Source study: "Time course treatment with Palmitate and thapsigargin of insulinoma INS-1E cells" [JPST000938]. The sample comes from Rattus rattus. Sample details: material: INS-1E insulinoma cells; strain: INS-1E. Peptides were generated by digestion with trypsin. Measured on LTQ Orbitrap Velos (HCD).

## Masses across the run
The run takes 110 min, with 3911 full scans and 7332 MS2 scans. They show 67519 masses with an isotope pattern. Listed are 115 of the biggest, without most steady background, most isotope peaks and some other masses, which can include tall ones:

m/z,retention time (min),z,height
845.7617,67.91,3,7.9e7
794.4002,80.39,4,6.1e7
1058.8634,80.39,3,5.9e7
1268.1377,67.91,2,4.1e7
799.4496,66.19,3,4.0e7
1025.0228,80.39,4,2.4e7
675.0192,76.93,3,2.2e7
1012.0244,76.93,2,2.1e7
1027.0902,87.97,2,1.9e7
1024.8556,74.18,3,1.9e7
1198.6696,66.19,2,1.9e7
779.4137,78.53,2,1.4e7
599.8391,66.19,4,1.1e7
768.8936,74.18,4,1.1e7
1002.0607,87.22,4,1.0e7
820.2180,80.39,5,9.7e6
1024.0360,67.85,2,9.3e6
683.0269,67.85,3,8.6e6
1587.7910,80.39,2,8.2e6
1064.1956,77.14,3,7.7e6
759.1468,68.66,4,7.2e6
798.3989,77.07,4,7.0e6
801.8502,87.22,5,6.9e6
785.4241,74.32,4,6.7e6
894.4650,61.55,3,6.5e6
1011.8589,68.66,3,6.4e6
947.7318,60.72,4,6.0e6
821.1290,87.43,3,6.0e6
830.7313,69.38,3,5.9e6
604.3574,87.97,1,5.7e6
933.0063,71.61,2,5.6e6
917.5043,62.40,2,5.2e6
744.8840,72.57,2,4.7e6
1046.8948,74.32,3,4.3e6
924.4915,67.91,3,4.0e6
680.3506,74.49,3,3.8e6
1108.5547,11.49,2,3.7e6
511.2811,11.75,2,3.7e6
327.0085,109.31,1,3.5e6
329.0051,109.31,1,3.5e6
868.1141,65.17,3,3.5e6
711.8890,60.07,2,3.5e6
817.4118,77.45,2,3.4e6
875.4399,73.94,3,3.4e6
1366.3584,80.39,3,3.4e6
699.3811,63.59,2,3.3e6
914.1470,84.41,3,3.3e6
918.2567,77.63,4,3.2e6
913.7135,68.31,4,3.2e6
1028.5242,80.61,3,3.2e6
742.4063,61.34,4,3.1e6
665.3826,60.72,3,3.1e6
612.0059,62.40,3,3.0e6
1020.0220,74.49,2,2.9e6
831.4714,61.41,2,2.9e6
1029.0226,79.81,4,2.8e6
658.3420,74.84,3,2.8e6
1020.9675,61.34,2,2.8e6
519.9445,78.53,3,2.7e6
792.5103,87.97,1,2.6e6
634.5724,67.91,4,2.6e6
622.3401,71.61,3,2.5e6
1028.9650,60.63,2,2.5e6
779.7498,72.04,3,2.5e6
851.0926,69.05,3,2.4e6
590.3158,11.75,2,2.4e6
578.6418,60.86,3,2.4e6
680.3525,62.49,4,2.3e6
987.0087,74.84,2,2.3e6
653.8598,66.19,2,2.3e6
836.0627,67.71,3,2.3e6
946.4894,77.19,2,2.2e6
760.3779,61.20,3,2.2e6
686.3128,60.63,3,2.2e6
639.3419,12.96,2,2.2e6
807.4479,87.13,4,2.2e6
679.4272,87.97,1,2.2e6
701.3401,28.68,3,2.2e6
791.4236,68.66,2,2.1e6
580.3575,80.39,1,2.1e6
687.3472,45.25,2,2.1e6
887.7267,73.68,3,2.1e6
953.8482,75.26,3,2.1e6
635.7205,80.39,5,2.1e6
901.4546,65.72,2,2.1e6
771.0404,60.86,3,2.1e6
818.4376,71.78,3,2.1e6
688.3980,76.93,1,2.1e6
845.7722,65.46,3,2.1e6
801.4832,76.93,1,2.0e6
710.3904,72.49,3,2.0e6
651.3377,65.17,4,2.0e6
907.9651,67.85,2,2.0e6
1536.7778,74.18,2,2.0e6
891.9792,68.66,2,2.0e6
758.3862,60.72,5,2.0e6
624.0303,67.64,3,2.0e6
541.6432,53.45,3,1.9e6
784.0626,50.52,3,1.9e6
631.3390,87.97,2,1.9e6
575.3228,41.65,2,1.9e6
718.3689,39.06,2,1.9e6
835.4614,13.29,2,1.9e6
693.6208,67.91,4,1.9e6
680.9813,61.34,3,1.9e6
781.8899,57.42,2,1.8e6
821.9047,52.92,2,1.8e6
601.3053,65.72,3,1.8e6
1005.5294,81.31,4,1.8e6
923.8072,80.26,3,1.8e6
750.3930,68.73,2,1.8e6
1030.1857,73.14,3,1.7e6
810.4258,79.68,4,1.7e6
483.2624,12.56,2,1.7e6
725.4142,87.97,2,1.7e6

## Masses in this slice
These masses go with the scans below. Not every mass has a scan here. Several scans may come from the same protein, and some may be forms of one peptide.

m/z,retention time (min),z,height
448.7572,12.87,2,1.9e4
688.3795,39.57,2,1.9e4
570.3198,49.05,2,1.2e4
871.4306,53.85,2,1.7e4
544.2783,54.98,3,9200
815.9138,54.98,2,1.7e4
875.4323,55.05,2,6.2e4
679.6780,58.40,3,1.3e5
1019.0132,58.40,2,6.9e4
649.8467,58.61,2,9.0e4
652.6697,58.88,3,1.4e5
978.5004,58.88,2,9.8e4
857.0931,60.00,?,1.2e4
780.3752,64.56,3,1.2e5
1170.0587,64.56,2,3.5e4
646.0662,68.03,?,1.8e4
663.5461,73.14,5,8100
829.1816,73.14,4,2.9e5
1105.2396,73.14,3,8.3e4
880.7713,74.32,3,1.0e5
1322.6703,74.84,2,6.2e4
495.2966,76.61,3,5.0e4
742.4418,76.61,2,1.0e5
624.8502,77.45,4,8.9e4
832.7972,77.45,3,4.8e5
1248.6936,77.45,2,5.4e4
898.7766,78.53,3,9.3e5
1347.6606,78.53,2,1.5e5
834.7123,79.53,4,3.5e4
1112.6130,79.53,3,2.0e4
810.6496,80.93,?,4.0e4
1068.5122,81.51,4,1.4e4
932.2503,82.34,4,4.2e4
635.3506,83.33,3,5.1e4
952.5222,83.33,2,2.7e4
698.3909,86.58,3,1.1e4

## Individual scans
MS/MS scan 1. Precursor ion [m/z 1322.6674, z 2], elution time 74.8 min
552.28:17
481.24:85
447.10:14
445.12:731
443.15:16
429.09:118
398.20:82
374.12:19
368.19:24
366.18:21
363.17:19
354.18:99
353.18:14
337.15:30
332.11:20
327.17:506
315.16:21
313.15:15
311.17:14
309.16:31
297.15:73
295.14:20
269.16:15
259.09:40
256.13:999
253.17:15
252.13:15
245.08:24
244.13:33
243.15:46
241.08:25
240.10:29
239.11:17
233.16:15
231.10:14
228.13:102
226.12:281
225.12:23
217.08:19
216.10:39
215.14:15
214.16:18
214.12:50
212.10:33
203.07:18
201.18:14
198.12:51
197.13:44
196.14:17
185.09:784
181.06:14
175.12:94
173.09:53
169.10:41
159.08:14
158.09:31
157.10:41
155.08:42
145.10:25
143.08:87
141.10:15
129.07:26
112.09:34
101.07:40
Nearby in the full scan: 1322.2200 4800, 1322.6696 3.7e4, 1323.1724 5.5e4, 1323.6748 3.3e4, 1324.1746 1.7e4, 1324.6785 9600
Ion assignments:
175.12: y1
185.09: b2
256.13: b3
327.17: b4
398.20: b5
158.09: y1-NH3
309.16: b4-H2O
481.24: b6-H2O
552.28: b7-H2O
157.10: a2
228.13: a3
141.10: AP-CO internal
143.08: AA internal
145.10: AT-CO internal
155.08: AT-H2O internal
159.08: AS internal
169.10: AP internal
173.09: AT internal
198.12: PQ-CO internal
203.07: SD internal
214.12: AAA internal
216.10: SQ internal
217.08: DE-CO internal
226.12: PQ internal
231.10: EE-CO internal
241.08: EE-H2O internal
244.13: AAT internal
245.08: DE internal
259.09: EE internal
297.15: APQ internal
315.16: AAAT internal
332.11: SDE internal
354.18: PQQ internal
363.17: FSQ internal
374.12: DEE internal
101.07: imm. Q
112.09: imm. R-NH3
Rank 1: [Acetyl]-AAAAATAASAPQQLSDEELFSQLRR
Assignment confidence: 60%
From: Inner nuclear membrane protein Man1 (Lemd3, A0A8I6GK62, Rattus norvegicus), if the peptide is right

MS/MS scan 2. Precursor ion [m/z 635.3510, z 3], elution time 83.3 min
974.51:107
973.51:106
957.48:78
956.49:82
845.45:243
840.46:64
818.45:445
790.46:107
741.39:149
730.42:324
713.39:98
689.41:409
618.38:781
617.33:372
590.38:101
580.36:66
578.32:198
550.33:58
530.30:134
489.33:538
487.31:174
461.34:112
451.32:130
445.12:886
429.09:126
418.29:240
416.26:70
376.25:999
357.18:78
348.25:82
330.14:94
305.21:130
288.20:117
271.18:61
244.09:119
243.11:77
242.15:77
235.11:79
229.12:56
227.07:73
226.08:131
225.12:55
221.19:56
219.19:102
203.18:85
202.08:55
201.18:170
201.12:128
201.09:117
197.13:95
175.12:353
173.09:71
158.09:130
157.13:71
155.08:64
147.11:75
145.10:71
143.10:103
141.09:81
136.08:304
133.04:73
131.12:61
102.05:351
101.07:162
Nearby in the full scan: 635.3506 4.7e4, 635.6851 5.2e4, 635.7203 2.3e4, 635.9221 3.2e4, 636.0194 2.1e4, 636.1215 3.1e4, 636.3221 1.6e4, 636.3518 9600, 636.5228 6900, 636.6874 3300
Ion assignments:
175.12: y1
288.20: y2
416.26: y3
530.30: y4
617.33: y5
730.42: y6
845.45: y7
973.51: y8
376.25: b1
489.33: b2
618.38: b3
689.41: b4
818.45: b5
158.09: y1-NH3
271.18: y2-NH3
713.39: y6-NH3
956.49: y8-NH3
348.25: a1
461.34: a2
590.38: a3
790.46: a5
173.09: EA-CO internal
201.09: EA internal
201.12: LS internal
202.08: SN internal
229.12: DL internal
242.15: LQ internal
243.11: NQ internal
244.09: QD internal
330.14: SNQ internal
357.18: LQD internal
101.07: imm. Q
102.05: imm. E
305.21: whole tag
957.48: y8-NH3 13C
974.51: y8 13C
Rank 1: [iTRAQ8plex]-ALEAELQDLSNQLR
Assignment confidence: 99%
From: Tetratricopeptide repeat protein 27 (Ttc27, D3ZTG2, Rattus norvegicus)

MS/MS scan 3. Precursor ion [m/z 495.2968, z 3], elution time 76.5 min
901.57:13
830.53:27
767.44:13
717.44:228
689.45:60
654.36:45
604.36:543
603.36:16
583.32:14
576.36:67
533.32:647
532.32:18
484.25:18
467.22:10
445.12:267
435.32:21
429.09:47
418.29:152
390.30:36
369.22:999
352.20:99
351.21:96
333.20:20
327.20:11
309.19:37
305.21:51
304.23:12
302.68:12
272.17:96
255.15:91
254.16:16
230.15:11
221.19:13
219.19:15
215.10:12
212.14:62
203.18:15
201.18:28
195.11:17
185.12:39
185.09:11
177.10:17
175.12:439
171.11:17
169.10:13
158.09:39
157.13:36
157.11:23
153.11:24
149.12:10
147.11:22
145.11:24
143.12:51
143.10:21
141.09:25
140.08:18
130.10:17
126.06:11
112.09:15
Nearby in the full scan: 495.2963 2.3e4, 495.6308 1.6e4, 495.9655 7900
Ion assignments:
175.12: y1
272.17: y2
369.22: y3
185.12: y3++
484.25: y4
583.32: y5
654.36: y6
767.44: y7
418.29: b1
533.32: b2
604.36: b3
717.44: b4
830.53: b5
901.57: b6
157.11: y1-H2O
158.09: y1-NH3
254.16: y2-H2O
255.15: y2-NH3
351.21: y3-H2O
352.20: y3-NH3
467.22: y4-NH3
390.30: a1
576.36: a3
689.45: a4
143.12: AV-CO internal
171.11: AV internal
195.11: PP internal
215.10: VD internal
112.09: imm. R-NH3
305.21: whole tag
Rank 1: [iTRAQ8plex]-IDALLAVDPPR
Assignment confidence: 99%
From: Motor neuron and pancreas homeobox 1 (Mnx1, M0R6D8, Rattus norvegicus)

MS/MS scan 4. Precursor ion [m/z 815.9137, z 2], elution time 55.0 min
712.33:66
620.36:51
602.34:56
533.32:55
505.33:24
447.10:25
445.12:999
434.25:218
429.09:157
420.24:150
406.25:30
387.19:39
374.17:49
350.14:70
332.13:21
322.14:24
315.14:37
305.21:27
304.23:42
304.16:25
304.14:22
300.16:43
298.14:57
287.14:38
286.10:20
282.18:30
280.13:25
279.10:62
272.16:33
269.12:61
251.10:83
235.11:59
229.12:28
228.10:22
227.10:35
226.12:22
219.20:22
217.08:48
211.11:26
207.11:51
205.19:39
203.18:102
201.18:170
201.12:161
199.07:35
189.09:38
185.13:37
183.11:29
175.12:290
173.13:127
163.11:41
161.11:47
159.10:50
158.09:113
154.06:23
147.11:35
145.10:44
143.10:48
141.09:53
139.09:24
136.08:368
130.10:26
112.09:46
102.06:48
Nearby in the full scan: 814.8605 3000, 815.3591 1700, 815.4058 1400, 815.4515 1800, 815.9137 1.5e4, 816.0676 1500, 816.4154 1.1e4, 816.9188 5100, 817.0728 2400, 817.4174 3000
Ion assignments:
175.12: y1
304.16: y2
712.33: y6
434.25: b1
533.32: b2
620.36: b3
158.09: y1-NH3
287.14: y2-NH3
374.17: y3-NH3
602.34: b3-H2O
406.25: a1
505.33: a2
272.16: SLA internal
300.16: LAD internal
322.14: YAS internal
350.14: ADY internal
387.19: SLAD internal
102.06: imm. E
112.09: imm. R-NH3
136.08: imm. Y
305.21: whole tag
Rank 1: [iTRAQ8plex]-EVSLADYASSER
Assignment confidence: 99%
From: 85/88 kDa calcium-independent phospholipase A2 (Pla2g6, P97570, Rattus norvegicus)

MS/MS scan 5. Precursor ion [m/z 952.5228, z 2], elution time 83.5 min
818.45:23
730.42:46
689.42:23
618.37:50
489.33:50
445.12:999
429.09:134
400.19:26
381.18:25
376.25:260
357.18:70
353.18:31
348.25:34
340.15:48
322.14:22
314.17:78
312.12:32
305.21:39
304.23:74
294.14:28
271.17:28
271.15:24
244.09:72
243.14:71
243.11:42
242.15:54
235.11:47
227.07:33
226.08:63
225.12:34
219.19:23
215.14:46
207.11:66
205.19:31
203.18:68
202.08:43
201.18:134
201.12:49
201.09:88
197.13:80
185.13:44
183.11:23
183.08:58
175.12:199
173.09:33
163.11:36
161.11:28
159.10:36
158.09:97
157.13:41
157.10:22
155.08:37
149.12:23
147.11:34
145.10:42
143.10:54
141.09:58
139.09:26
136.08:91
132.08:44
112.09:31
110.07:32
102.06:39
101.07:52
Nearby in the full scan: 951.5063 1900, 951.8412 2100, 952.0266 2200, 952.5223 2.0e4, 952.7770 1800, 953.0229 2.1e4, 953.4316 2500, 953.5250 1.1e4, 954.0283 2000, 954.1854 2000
Same neutral mass as scan 2, in a different charge state and at about the same time. The peaks in common include scan 2's b1, b2, b3, b4, b5, y1 and y6.
Ion assignments:
175.12: y1
730.42: y6
376.25: b1
489.33: b2
618.37: b3
689.42: b4
818.45: b5
158.09: y1-NH3
271.17: y2-NH3
348.25: a1
101.07: imm. Q
102.06: imm. E
112.09: imm. R-NH3
305.21: whole tag
Rank 1: [iTRAQ8plex]-ALEAELQDLSNQLR
Assignment confidence: 99%
From: Tetratricopeptide repeat protein 27 (Ttc27, D3ZTG2, Rattus norvegicus)

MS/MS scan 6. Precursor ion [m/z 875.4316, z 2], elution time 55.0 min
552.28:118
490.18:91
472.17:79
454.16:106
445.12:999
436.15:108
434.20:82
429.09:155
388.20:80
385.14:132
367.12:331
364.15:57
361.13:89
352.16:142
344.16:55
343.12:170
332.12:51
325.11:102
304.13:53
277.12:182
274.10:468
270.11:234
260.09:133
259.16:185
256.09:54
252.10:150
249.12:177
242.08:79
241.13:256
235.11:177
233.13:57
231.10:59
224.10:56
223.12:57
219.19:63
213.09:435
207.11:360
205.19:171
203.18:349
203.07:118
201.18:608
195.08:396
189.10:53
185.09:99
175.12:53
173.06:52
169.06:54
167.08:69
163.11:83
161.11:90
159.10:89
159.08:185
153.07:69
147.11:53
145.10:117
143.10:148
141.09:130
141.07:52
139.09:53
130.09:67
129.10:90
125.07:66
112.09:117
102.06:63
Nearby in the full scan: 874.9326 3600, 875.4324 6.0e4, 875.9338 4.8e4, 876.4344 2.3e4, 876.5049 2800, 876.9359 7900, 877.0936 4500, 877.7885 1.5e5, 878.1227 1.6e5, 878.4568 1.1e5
Ion assignments: no ion series assigned
Rank 1: no reliable match

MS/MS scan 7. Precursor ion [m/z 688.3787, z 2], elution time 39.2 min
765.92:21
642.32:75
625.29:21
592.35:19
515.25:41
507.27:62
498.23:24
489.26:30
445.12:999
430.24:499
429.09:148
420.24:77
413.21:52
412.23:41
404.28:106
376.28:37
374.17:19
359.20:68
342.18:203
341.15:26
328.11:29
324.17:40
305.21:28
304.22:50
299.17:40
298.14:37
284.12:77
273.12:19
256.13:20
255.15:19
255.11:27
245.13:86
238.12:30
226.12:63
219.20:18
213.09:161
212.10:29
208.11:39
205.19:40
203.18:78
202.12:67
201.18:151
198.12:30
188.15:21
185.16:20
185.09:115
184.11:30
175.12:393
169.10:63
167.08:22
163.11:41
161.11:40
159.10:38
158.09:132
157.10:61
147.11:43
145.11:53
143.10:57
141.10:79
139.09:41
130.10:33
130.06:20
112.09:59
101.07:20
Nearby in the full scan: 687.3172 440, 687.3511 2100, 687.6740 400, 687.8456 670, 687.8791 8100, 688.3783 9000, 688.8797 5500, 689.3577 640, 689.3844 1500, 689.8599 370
Ion assignments:
175.12: y1
515.25: y4
420.24: b1
507.27: b2
158.09: y1-NH3
273.12: y2-NH3
498.23: y4-NH3
625.29: y5-H2O
489.26: b2-H2O
592.35: a3
101.07: imm. Q
112.09: imm. R-NH3
305.21: whole tag
Rank 1: [iTRAQ8plex]-DSLIQPQDR
Assignment confidence: 99%
From: Inner nuclear membrane protein Man1 (Lemd3, A0A8I6GK62, Rattus norvegicus)

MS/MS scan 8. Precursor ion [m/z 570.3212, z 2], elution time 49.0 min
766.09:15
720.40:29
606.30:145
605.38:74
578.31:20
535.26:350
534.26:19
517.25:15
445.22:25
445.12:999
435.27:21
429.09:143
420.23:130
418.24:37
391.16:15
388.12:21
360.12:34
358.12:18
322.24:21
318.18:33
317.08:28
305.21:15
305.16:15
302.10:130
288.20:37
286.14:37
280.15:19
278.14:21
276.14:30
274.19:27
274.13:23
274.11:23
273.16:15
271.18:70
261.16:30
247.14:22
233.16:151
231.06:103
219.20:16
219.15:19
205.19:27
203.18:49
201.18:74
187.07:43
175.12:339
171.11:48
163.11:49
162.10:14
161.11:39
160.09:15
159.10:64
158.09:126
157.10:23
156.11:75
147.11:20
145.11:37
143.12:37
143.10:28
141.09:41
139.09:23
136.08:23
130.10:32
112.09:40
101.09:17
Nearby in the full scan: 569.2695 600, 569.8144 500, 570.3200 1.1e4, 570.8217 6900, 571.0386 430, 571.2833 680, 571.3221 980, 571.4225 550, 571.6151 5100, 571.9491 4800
Ion assignments:
175.12: y1
288.20: y2
435.27: y3
605.38: y5
720.40: y6
420.23: b1
535.26: b2
606.30: b3
158.09: y1-NH3
271.18: y2-NH3
418.24: y3-NH3
517.25: b2-H2O
578.31: a3
286.14: DAV internal
318.18: AVF internal
112.09: imm. R-NH3
305.21: whole tag
Rank 1: [iTRAQ8plex]-DDAVFIR
Assignment confidence: 99%
From: TNF receptor-associated factor (Traf4, F7F523, Rattus norvegicus)

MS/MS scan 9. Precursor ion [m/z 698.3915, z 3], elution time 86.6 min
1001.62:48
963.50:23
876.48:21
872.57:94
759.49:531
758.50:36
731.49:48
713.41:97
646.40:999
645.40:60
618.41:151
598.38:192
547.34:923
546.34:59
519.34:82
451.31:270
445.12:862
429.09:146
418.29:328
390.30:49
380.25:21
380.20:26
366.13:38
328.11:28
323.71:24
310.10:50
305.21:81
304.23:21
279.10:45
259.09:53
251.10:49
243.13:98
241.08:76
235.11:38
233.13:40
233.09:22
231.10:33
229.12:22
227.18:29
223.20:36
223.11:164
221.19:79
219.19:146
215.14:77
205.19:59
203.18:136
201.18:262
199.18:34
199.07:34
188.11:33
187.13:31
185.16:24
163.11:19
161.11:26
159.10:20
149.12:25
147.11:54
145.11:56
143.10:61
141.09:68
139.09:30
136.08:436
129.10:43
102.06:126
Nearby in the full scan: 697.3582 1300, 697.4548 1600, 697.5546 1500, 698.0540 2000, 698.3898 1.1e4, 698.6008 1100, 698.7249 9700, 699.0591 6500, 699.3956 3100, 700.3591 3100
Ion assignments:
451.31: y1
598.38: y2
713.41: y3
876.48: y4
963.50: y5
418.29: b1
547.34: b2
646.40: b3
759.49: b4
872.57: b5
1001.62: b6
390.30: a1
519.34: a2
618.41: a3
731.49: a4
199.18: II-CO internal
215.14: IE-CO internal
223.11: SY-CO internal
227.18: II internal
229.12: EV internal
231.10: EE-CO internal
233.09: SY-H2O internal
241.08: EE-H2O internal
243.13: IE internal
251.10: SY internal
259.09: EE internal
279.10: YD internal
366.13: SYD internal
102.06: imm. E
136.08: imm. Y
305.21: whole tag
Rank 1: [iTRAQ8plex]-LEVIIEESYDFK[iTRAQ8plex]
Assignment confidence: 99%
From: Sodium/calcium exchanger 2 (Slc8a2, P48768, Rattus norvegicus)

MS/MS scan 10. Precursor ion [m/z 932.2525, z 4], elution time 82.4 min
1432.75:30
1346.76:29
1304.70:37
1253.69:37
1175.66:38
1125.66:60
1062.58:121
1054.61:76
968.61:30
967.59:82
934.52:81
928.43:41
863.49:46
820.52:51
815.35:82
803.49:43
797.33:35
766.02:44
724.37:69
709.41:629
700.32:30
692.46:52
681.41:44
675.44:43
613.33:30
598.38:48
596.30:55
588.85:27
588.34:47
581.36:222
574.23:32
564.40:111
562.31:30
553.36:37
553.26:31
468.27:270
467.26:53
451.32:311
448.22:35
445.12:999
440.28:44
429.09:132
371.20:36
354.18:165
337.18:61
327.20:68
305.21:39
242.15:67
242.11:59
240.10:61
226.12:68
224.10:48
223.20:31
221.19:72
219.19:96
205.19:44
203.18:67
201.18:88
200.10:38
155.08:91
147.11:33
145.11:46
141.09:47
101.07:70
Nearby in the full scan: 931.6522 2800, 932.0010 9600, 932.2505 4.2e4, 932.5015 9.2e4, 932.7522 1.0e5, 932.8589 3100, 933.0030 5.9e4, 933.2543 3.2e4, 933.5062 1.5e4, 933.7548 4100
Ion assignments:
451.32: y1
564.40: y2
692.46: y3
820.52: y4
967.59: y5
1054.61: y6
1125.66: y7
1253.69: y8
468.27: b1
581.36: b2
709.41: b3
863.49: b5
934.52: b6
1062.58: b7
1175.66: b8
1304.70: b9
1432.75: b10
675.44: y3-NH3
803.49: y4-NH3
440.28: a1
553.36: a2
681.41: a3
155.08: PG internal
200.10: AQ internal
224.10: PGS-H2O internal
226.12: QP internal
242.11: PGS internal
242.15: LQ internal
354.18: QPGA internal
467.26: PGAQL internal
596.30: PGAQLE internal
101.07: imm. Q
305.21: whole tag
968.61: y5 13C
Rank 1: [iTRAQ8plex]-YLQPGAQLEQPGSISEEDLIQASFQQLK[iTRAQ8plex]
Assignment confidence: 99%
From: Telomerase protein component 1 (Tep1, O08653, Rattus norvegicus)

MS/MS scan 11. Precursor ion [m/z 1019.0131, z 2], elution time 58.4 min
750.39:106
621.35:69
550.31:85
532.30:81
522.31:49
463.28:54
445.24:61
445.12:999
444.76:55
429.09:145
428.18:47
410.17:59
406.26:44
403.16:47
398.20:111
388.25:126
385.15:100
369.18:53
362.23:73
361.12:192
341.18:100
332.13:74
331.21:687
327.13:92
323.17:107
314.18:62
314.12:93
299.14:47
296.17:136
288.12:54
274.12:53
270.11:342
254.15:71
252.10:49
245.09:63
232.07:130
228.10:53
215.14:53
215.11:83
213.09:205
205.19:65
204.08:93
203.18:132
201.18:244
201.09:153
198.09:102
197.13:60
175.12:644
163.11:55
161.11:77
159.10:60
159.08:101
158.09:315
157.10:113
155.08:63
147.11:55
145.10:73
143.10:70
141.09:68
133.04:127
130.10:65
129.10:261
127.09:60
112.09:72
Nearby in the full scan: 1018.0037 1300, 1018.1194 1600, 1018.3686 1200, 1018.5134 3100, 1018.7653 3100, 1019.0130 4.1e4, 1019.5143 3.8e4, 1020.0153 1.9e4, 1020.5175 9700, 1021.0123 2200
Ion assignments:
175.12: y1
331.21: y3
406.26: b1
463.28: b2
550.31: b3
621.35: b4
750.39: b5
158.09: y1-NH3
314.18: y3-NH3
532.30: b3-H2O
522.31: a3
270.11: GPD internal
288.12: SAE internal
327.13: GPDG internal
361.12: C[Carbamidomethyl]AE internal
369.18: PDGV internal
385.15: ELC[Carbamidomethyl]-H2O internal
403.16: ELC[Carbamidomethyl] internal
112.09: imm. R-NH3
133.04: imm. C(cam)
Rank 1: [iTRAQ8plex]-TGSAELC[Carbamidomethyl]AEITGPDGVR
Assignment confidence: 90%
From: RING-type E3 ubiquitin transferase (Trim3, G3V8D6, Rattus norvegicus)

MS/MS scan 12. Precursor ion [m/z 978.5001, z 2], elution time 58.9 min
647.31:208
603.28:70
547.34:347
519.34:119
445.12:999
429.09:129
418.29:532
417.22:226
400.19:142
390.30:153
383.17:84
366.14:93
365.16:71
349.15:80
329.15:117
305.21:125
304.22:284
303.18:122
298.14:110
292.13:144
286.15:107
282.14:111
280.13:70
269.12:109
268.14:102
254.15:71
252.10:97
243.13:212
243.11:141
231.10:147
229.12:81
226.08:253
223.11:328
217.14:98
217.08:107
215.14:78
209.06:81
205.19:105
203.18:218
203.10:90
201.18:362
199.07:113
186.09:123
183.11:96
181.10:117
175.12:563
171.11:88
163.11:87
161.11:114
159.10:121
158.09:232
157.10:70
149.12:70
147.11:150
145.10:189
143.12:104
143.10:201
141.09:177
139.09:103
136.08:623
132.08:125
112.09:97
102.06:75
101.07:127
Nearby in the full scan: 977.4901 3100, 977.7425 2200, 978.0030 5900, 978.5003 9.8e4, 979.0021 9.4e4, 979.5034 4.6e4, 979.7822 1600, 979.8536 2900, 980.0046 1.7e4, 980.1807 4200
Ion assignments:
175.12: y1
303.18: y2
417.22: y3
647.31: y5
418.29: b1
547.34: b2
158.09: y1-NH3
286.15: y2-NH3
400.19: y3-NH3
603.28: y10-H2O++
390.30: a1
519.34: a2
349.15: YQG internal
101.07: imm. Q
102.06: imm. E
112.09: imm. R-NH3
136.08: imm. Y
305.21: whole tag
Rank 1: [iTRAQ8plex]-LEVSYQGLDTENQR
Assignment confidence: 90%
From: Coiled coil domain containing 88A (Ccdc88a, A0ABK0LW68, Rattus norvegicus)

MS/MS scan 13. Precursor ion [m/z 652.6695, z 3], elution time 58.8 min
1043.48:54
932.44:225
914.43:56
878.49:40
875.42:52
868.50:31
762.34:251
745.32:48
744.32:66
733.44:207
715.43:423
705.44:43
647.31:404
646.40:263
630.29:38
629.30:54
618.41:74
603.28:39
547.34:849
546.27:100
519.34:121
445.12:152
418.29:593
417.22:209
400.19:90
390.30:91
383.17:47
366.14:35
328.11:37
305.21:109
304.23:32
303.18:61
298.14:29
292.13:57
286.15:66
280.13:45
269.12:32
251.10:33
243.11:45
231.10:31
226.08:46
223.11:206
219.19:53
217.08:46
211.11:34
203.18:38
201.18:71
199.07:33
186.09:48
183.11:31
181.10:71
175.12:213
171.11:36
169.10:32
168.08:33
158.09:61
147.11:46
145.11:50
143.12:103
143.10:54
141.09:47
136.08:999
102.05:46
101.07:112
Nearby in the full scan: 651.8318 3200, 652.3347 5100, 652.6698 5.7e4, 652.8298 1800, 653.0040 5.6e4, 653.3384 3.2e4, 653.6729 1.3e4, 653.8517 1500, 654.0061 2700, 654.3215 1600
Same neutral mass as scan 12, at another charge and at about the same time. Shared peaks include that scan's b1, b2, y1, y2, y3 and y5.
Ion assignments:
175.12: y1
303.18: y2
417.22: y3
546.27: y4
647.31: y5
762.34: y6
875.42: y7
932.44: y8
418.29: b1
547.34: b2
646.40: b3
733.44: b4
158.09: y1-NH3
286.15: y2-NH3
400.19: y3-NH3
629.30: y5-H2O
630.29: y5-NH3
744.32: y6-H2O
745.32: y6-NH3
914.43: y8-H2O
1043.48: y9-NH3
603.28: y10-H2O++
715.43: b4-H2O
878.49: b5-H2O
390.30: a1
519.34: a2
618.41: a3
705.44: a4
143.12: GL-CO internal
171.11: GL internal
186.09: QG internal
199.07: DT-H2O internal
217.08: DT internal
223.11: SY-CO internal
231.10: TE internal
243.11: NQ internal
251.10: SY internal
292.13: YQ internal
101.07: imm. Q
102.05: imm. E
136.08: imm. Y
305.21: whole tag
Rank 1: [iTRAQ8plex]-LEVSYQGLDTENQR
Assignment confidence: 99%
From: Coiled coil domain containing 88A (Ccdc88a, A0ABK0LW68, Rattus norvegicus)

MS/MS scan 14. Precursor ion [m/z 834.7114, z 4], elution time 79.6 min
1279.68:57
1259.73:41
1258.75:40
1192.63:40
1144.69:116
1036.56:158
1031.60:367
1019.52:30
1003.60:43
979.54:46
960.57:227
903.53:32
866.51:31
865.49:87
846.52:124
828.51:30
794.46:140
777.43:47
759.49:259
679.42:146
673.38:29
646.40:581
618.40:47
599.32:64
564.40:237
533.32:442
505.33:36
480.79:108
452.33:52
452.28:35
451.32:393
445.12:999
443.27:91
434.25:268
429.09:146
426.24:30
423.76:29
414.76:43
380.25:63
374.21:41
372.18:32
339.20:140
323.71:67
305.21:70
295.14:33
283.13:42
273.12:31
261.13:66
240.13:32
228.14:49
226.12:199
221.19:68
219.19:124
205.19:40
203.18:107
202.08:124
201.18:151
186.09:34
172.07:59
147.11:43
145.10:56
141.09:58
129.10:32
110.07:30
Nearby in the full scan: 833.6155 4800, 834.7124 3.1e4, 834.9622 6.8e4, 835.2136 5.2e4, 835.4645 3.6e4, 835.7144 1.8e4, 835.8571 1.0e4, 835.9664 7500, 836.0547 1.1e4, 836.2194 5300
Ion assignments:
451.32: y1
564.40: y2
679.42: y3
794.46: y4
865.49: y5
979.54: y6
1036.56: y7
1192.63: y9
1279.68: y10
434.25: b1
533.32: b2
646.40: b3
759.49: b4
846.52: b5
903.53: b6
960.57: b7
1031.60: b8
1144.69: b9
1258.75: b10
777.43: y4-NH3
1019.52: y7-NH3
828.51: b5-H2O
505.33: a2
618.40: a3
1003.60: a8
172.07: GN internal
186.09: NA internal
202.08: NS internal
226.12: PQ internal
228.14: IN internal
261.13: LM[Oxidation] internal
273.12: SGGA internal
339.20: PQL internal
374.21: LLM[Oxidation] internal
426.24: SPQL internal
599.32: PQLLM[Oxidation] internal
305.21: whole tag
452.33: y1 13C
866.51: y5 13C
Rank 1: [iTRAQ8plex]-EVILSGGAINSPQLLM[Oxidation]LSGVGNADDLK[iTRAQ8plex]
Assignment confidence: 99%
From: Choline dehydrogenase, mitochondrial (Chdh, Q6UPE0, Rattus norvegicus)

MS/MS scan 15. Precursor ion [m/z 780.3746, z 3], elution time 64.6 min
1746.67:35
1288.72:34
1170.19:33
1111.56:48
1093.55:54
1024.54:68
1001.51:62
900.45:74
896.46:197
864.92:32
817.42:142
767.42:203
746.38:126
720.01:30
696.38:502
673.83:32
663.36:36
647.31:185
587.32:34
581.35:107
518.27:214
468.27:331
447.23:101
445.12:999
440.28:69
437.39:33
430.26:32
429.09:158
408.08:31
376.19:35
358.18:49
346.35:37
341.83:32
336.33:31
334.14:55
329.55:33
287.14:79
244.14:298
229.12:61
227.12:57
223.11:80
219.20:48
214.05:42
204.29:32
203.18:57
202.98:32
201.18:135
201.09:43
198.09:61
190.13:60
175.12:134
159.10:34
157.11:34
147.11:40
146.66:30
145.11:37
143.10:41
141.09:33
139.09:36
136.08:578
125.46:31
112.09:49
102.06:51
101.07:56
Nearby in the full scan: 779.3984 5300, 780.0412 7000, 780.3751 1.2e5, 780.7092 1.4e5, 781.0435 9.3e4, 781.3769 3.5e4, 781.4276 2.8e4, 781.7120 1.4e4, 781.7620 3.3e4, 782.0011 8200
Ion assignments:
175.12: y1
447.23: y4
518.27: y5
647.31: y6
746.38: y7
817.42: y8
468.27: b1
581.35: b2
696.38: b3
767.42: b4
896.46: b5
1111.56: b7
157.11: y1-H2O
244.14: y2-H2O
900.45: y9-CH4SO
1001.51: y10-CH4SO
1093.55: b7-H2O
440.28: a1
201.09: AE internal
229.12: LD internal
101.07: imm. Q
102.06: imm. E
112.09: imm. R-NH3
136.08: imm. Y
Rank 1: [iTRAQ8plex]-YLDAEQSYTM[Oxidation]AVEAGQSR
Assignment confidence: 99%
From: Regulator of MON1-CCZ1 complex (Rmc1, Q5PPI8, Rattus norvegicus)

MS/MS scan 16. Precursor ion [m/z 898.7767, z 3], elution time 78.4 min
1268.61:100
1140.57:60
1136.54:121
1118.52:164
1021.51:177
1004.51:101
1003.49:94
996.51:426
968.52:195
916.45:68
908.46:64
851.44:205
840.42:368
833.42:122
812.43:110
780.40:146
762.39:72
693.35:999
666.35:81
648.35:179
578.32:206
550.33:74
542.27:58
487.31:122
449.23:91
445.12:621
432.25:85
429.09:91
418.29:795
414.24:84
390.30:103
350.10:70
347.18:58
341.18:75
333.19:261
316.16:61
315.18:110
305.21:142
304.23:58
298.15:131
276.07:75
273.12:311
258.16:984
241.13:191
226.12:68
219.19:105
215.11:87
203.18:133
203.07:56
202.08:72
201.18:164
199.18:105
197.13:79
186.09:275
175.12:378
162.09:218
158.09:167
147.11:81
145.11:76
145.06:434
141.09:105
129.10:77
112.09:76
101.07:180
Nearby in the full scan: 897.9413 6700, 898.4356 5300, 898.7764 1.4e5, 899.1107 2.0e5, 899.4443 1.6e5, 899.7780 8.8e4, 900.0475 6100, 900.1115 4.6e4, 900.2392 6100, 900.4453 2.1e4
Ion assignments:
175.12: y1
333.19: y3
432.25: y4
666.35: y6
780.40: y7
851.44: y8
418.29: b1
578.32: b2
693.35: b3
840.42: b4
996.51: b6
1140.57: b8
1268.61: b9
158.09: y1-NH3
258.16: y2-H2O
315.18: y3-H2O
316.16: y3-NH3
414.24: y4-H2O
648.35: y6-H2O
762.39: y7-H2O
833.42: y8-H2O
1021.51: y10-CH4SO
1136.54: y11-CH4SO
390.30: a1
550.33: a2
812.43: a4
968.52: a6
145.06: SG internal
186.09: GQ internal
202.08: NS internal
203.07: DS internal
273.12: SGQ internal
276.07: C[Carbamidomethyl]D internal
350.10: DSM[Oxidation] internal
101.07: imm. Q
112.09: imm. R-NH3
305.21: whole tag
Rank 1: [iTRAQ8plex]-LC[Carbamidomethyl]DFGVSGQLIDSM[Oxidation]ANSFVGTR
Assignment confidence: 99%
From: Dual specificity mitogen-activated protein kinase kinase 1 (Map2k1, Q01986, Rattus norvegicus) (or a close relative)

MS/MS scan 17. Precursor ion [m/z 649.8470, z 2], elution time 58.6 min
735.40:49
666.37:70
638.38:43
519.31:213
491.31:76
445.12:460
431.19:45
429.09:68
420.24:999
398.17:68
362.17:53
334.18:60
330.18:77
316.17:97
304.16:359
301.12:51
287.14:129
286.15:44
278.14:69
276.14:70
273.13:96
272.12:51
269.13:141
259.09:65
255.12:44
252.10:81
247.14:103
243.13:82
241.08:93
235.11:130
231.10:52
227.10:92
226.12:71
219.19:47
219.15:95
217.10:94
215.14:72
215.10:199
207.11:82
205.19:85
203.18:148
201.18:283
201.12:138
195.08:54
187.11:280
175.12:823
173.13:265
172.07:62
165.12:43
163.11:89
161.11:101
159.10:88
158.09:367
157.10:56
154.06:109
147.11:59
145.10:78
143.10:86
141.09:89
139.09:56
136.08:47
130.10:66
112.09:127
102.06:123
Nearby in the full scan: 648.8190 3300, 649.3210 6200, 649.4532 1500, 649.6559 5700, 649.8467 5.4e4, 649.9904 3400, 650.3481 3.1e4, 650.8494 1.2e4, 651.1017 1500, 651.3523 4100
Ion assignments:
175.12: y1
304.16: y2
420.24: b1
519.31: b2
666.37: b3
158.09: y1-NH3
286.15: y2-H2O
287.14: y2-NH3
735.40: b4-H2O
491.31: a2
638.38: a3
316.17: VFS-H2O internal
334.18: VFS internal
102.06: imm. E
112.09: imm. R-NH3
Rank 1: [iTRAQ8plex]-DVFSLEER
Assignment confidence: 99%
From: Sodium/potassium/calcium exchanger 2 (Slc24a2, O54701, Rattus norvegicus)

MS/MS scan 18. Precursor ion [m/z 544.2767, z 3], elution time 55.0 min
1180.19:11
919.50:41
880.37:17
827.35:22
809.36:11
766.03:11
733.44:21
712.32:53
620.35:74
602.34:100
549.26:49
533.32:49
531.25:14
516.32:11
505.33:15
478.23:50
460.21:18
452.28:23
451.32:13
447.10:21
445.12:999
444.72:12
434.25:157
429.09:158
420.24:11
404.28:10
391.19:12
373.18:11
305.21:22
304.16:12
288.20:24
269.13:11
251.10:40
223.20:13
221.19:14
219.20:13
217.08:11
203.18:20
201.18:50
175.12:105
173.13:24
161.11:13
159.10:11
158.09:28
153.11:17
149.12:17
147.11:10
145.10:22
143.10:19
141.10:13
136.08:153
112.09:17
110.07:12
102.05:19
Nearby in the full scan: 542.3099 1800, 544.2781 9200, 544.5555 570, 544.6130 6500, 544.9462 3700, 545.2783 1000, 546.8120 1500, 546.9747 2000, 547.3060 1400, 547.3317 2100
Same neutral mass as scan 4, at another charge and at about the same time. Recurring here: that scan's b1, b2, b3, y1, y2 and y6.
Ion assignments:
175.12: y1
304.16: y2
391.19: y3
478.23: y4
549.26: y5
712.32: y6
827.35: y7
434.25: b1
533.32: b2
620.35: b3
733.44: b4
919.50: b6
158.09: y1-NH3
373.18: y3-H2O
460.21: y4-H2O
531.25: y5-H2O
880.37: y8-H2O
602.34: b3-H2O
505.33: a2
102.05: imm. E
112.09: imm. R-NH3
136.08: imm. Y
305.21: whole tag
Rank 1: [iTRAQ8plex]-EVSLADYASSER
Assignment confidence: 99%
From: 85/88 kDa calcium-independent phospholipase A2 (Pla2g6, P97570, Rattus norvegicus)

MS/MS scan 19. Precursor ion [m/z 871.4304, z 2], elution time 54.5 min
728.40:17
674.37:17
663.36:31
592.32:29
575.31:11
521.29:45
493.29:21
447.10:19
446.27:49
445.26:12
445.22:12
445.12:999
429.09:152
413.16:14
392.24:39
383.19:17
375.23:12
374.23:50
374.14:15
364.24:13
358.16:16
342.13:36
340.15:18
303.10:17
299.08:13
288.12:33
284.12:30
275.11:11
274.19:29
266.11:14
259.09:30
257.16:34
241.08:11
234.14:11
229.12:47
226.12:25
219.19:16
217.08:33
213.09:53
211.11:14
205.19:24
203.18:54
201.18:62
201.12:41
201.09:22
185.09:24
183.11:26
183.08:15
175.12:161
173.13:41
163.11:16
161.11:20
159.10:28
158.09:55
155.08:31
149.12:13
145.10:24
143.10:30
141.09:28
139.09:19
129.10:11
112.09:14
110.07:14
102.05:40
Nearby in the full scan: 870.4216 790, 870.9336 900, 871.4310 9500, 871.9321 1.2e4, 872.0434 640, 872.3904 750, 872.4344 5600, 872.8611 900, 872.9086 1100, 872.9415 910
Ion assignments:
175.12: y1
274.19: y2
375.23: y3
446.27: y4
575.31: y5
674.37: y6
392.24: b1
521.29: b2
592.32: b3
663.36: b4
158.09: y1-NH3
257.16: y2-NH3
364.24: a1
493.29: a2
102.05: imm. E
112.09: imm. R-NH3
Rank 1: [iTRAQ8plex]-SEAAM[Oxidation]EEVEATVR
Assignment confidence: 99%
From: HscB mitochondrial iron-sulfur cluster co-chaperone (Hscb, A0A8I6A2K9, Rattus norvegicus)

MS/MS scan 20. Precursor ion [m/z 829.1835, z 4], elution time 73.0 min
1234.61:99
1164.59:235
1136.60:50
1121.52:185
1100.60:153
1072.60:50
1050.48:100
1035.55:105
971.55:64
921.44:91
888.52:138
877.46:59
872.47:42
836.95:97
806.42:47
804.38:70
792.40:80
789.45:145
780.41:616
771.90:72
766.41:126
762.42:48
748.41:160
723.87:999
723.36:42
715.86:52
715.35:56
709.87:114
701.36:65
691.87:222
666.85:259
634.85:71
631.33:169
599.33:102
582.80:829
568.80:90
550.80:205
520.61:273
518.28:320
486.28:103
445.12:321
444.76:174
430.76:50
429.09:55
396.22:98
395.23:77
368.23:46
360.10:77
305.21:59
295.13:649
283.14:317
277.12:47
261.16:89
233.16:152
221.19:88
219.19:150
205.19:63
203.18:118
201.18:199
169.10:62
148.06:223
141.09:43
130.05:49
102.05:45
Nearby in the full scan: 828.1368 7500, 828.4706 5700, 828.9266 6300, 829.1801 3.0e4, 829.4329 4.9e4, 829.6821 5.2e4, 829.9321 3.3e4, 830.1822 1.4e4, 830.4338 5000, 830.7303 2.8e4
Ion assignments:
148.06: y1
295.13: y2
789.45: b5
395.23: b5++
888.52: b6
444.76: b6++
1035.55: b7
518.28: b7++
1164.59: b8
582.80: b8++
631.33: b9++
666.85: b10++
723.87: b11++
780.41: b12++
836.95: b13++
872.47: b14++
130.05: y1-H2O
277.12: y2-H2O
971.55: b7-CH4SO
1100.60: b8-CH4SO
771.90: b12-NH3++
1136.60: a8
169.10: PA internal
233.16: LF-CO internal
261.16: LF internal
283.14: PAN internal
360.10: DED internal
396.22: PANL internal
762.42: AEEK[iTRAQ8plex] internal
792.40: K[iTRAQ8plex]DED internal
806.42: EEK[iTRAQ8plex]D internal
102.05: imm. E
305.21: whole tag
Rank 1: [iTRAQ8plex]-RAAGEVM[Oxidation]EPANLLAEEK[iTRAQ8plex]DEDLLFE
Assignment confidence: 99%
From: V-type proton ATPase subunit D (Atp6v1d, A0A8I6A161, Rattus norvegicus)

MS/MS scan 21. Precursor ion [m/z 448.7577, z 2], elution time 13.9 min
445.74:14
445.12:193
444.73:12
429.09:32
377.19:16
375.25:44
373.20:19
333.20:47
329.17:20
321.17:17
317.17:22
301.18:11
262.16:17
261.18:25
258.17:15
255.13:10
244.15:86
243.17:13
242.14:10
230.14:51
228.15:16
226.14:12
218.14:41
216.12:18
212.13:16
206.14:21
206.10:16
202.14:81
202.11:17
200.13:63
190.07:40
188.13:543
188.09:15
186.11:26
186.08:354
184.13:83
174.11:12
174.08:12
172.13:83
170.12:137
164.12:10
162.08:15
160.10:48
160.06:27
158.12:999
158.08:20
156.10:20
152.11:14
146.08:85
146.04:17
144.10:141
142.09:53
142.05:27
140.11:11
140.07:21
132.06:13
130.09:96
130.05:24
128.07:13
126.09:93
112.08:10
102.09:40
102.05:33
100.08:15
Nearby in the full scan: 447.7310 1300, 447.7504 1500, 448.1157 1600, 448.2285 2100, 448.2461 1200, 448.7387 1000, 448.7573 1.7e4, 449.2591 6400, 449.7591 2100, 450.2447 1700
Ion assignments: no ion series assigned
Rank 1: not identified

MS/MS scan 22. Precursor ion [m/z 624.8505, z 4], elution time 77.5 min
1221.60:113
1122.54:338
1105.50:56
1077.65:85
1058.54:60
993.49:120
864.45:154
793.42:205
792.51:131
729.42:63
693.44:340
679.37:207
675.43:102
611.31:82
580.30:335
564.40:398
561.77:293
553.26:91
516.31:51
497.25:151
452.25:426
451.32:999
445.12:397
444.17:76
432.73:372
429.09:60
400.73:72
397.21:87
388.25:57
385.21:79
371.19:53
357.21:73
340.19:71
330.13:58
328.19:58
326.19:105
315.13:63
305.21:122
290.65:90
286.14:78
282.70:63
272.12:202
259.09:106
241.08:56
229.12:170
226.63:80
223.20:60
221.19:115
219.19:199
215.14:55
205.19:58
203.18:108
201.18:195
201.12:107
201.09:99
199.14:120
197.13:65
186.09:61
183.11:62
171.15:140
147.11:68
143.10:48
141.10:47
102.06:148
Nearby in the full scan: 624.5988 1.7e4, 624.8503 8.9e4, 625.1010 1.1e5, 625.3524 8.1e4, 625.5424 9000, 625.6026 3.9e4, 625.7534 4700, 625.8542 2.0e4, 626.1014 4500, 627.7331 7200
Ion assignments:
451.32: y1
564.40: y2
282.70: y2++
693.44: y3
792.51: y4
1077.65: y7
452.25: b1
580.30: b2
679.37: b3
793.42: b4
864.45: b5
993.49: b6
1122.54: b7
1221.60: b8
675.43: y3-H2O
388.25: y4-NH3++
516.31: b2-CH4SO
729.42: b4-CH4SO
1058.54: b7-CH4SO
1105.50: b7-NH3
171.15: VV-CO internal
186.09: NA internal
199.14: VV internal
201.09: AE internal
201.12: EV-CO internal
229.12: EV internal
241.08: EE-H2O internal
259.09: EE internal
272.12: VGD internal
286.14: GDL internal
315.13: NAE internal
328.19: EVV internal
330.13: AEE internal
371.19: VVGD internal
385.21: VGDL internal
444.17: NAEE internal
102.06: imm. E
305.21: whole tag
Rank 1: [iTRAQ8plex]-M[Oxidation]QVNAEEVVVGDLVEIK[iTRAQ8plex]
Assignment confidence: 99%
From: Sodium/potassium-transporting ATPase subunit alpha-3 (Atp1a3, P06687, Rattus norvegicus)

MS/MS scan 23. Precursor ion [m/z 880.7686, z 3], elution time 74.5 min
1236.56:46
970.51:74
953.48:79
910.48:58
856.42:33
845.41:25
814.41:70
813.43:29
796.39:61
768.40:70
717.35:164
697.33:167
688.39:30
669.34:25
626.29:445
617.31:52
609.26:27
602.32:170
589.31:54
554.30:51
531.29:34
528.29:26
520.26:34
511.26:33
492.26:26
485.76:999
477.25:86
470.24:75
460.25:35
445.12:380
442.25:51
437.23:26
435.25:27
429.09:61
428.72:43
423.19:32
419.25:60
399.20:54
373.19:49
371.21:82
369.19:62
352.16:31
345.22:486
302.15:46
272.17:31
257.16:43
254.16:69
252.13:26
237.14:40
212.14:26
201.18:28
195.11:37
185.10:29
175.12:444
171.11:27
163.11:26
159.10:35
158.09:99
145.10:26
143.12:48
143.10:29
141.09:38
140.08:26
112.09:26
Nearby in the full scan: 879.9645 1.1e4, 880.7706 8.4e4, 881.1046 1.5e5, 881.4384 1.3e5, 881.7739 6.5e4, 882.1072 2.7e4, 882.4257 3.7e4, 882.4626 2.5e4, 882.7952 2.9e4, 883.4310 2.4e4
Ion assignments: no ion series assigned
Rank 1: unknown

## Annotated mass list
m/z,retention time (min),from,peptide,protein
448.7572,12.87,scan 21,unknown,-
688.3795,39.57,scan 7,[iTRAQ8plex]-DSLIQPQDR,Lemd3
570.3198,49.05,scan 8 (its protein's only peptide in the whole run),[iTRAQ8plex]-DDAVFIR,Traf4 (rests on one peptide)
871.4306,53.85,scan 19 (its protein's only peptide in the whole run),[iTRAQ8plex]-SEAAM[Oxidation]EEVEATVR,Hscb (rests on one peptide)
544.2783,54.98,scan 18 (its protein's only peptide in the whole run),[iTRAQ8plex]-EVSLADYASSER,Pla2g6 (rests on one peptide)
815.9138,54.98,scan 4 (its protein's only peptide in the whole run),[iTRAQ8plex]-EVSLADYASSER,Pla2g6 (rests on one peptide)
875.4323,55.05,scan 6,unknown,-
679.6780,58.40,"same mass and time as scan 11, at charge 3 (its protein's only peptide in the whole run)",[iTRAQ8plex]-TGSAELC[Carbamidomethyl]AEITGPDGVR,Trim3 (rests on one peptide)
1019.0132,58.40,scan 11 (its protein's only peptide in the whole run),[iTRAQ8plex]-TGSAELC[Carbamidomethyl]AEITGPDGVR,Trim3 (rests on one peptide)
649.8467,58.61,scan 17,[iTRAQ8plex]-DVFSLEER,Slc24a2
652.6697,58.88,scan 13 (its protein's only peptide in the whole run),[iTRAQ8plex]-LEVSYQGLDTENQR,Ccdc88a (rests on one peptide)
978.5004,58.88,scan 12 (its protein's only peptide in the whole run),[iTRAQ8plex]-LEVSYQGLDTENQR,Ccdc88a (rests on one peptide)
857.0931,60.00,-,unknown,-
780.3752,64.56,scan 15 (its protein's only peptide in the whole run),[iTRAQ8plex]-YLDAEQSYTM[Oxidation]AVEAGQSR,Rmc1 (rests on one peptide)
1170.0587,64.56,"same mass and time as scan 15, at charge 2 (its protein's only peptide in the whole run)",[iTRAQ8plex]-YLDAEQSYTM[Oxidation]AVEAGQSR,Rmc1 (rests on one peptide)
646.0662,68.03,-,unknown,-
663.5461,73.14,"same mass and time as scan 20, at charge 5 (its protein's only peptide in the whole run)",[iTRAQ8plex]-RAAGEVM[Oxidation]EPANLLAEEK[iTRAQ8plex]DEDLLFE,Atp6v1d (rests on one peptide)
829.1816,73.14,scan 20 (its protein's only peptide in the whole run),[iTRAQ8plex]-RAAGEVM[Oxidation]EPANLLAEEK[iTRAQ8plex]DEDLLFE,Atp6v1d (rests on one peptide)
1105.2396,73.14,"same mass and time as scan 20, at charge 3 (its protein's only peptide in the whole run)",[iTRAQ8plex]-RAAGEVM[Oxidation]EPANLLAEEK[iTRAQ8plex]DEDLLFE,Atp6v1d (rests on one peptide)
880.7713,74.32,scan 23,unknown,-
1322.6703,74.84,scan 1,[Acetyl]-AAAAATAASAPQQLSDEELFSQLRR (uncertain),"Lemd3, if the peptide is right"
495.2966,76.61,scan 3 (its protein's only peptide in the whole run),[iTRAQ8plex]-IDALLAVDPPR,Mnx1 (rests on one peptide)
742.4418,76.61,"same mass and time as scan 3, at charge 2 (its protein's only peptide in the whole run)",[iTRAQ8plex]-IDALLAVDPPR,Mnx1 (rests on one peptide)
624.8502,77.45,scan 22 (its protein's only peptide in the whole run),[iTRAQ8plex]-M[Oxidation]QVNAEEVVVGDLVEIK[iTRAQ8plex],Atp1a3 (rests on one peptide)
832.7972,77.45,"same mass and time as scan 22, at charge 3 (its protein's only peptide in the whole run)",[iTRAQ8plex]-M[Oxidation]QVNAEEVVVGDLVEIK[iTRAQ8plex],Atp1a3 (rests on one peptide)
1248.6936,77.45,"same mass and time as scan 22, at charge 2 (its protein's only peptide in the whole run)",[iTRAQ8plex]-M[Oxidation]QVNAEEVVVGDLVEIK[iTRAQ8plex],Atp1a3 (rests on one peptide)
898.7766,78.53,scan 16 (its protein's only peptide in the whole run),[iTRAQ8plex]-LC[Carbamidomethyl]DFGVSGQLIDSM[Oxidation]ANSFVGTR,Map2k1 (or a close relative) (rests on one peptide)
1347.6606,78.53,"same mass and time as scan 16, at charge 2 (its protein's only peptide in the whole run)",[iTRAQ8plex]-LC[Carbamidomethyl]DFGVSGQLIDSM[Oxidation]ANSFVGTR,Map2k1 (or a close relative) (rests on one peptide)
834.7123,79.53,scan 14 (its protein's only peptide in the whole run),[iTRAQ8plex]-EVILSGGAINSPQLLM[Oxidation]LSGVGNADDLK[iTRAQ8plex],Chdh (rests on one peptide)
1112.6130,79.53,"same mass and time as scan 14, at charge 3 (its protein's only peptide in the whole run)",[iTRAQ8plex]-EVILSGGAINSPQLLM[Oxidation]LSGVGNADDLK[iTRAQ8plex],Chdh (rests on one peptide)
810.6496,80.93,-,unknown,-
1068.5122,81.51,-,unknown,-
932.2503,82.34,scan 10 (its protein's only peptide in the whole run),[iTRAQ8plex]-YLQPGAQLEQPGSISEEDLIQASFQQLK[iTRAQ8plex],Tep1 (rests on one peptide)
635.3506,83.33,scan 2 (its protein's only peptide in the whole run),[iTRAQ8plex]-ALEAELQDLSNQLR,Ttc27 (rests on one peptide)
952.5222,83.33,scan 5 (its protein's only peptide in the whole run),[iTRAQ8plex]-ALEAELQDLSNQLR,Ttc27 (rests on one peptide)
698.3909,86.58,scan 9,[iTRAQ8plex]-LEVIIEESYDFK[iTRAQ8plex],Slc8a2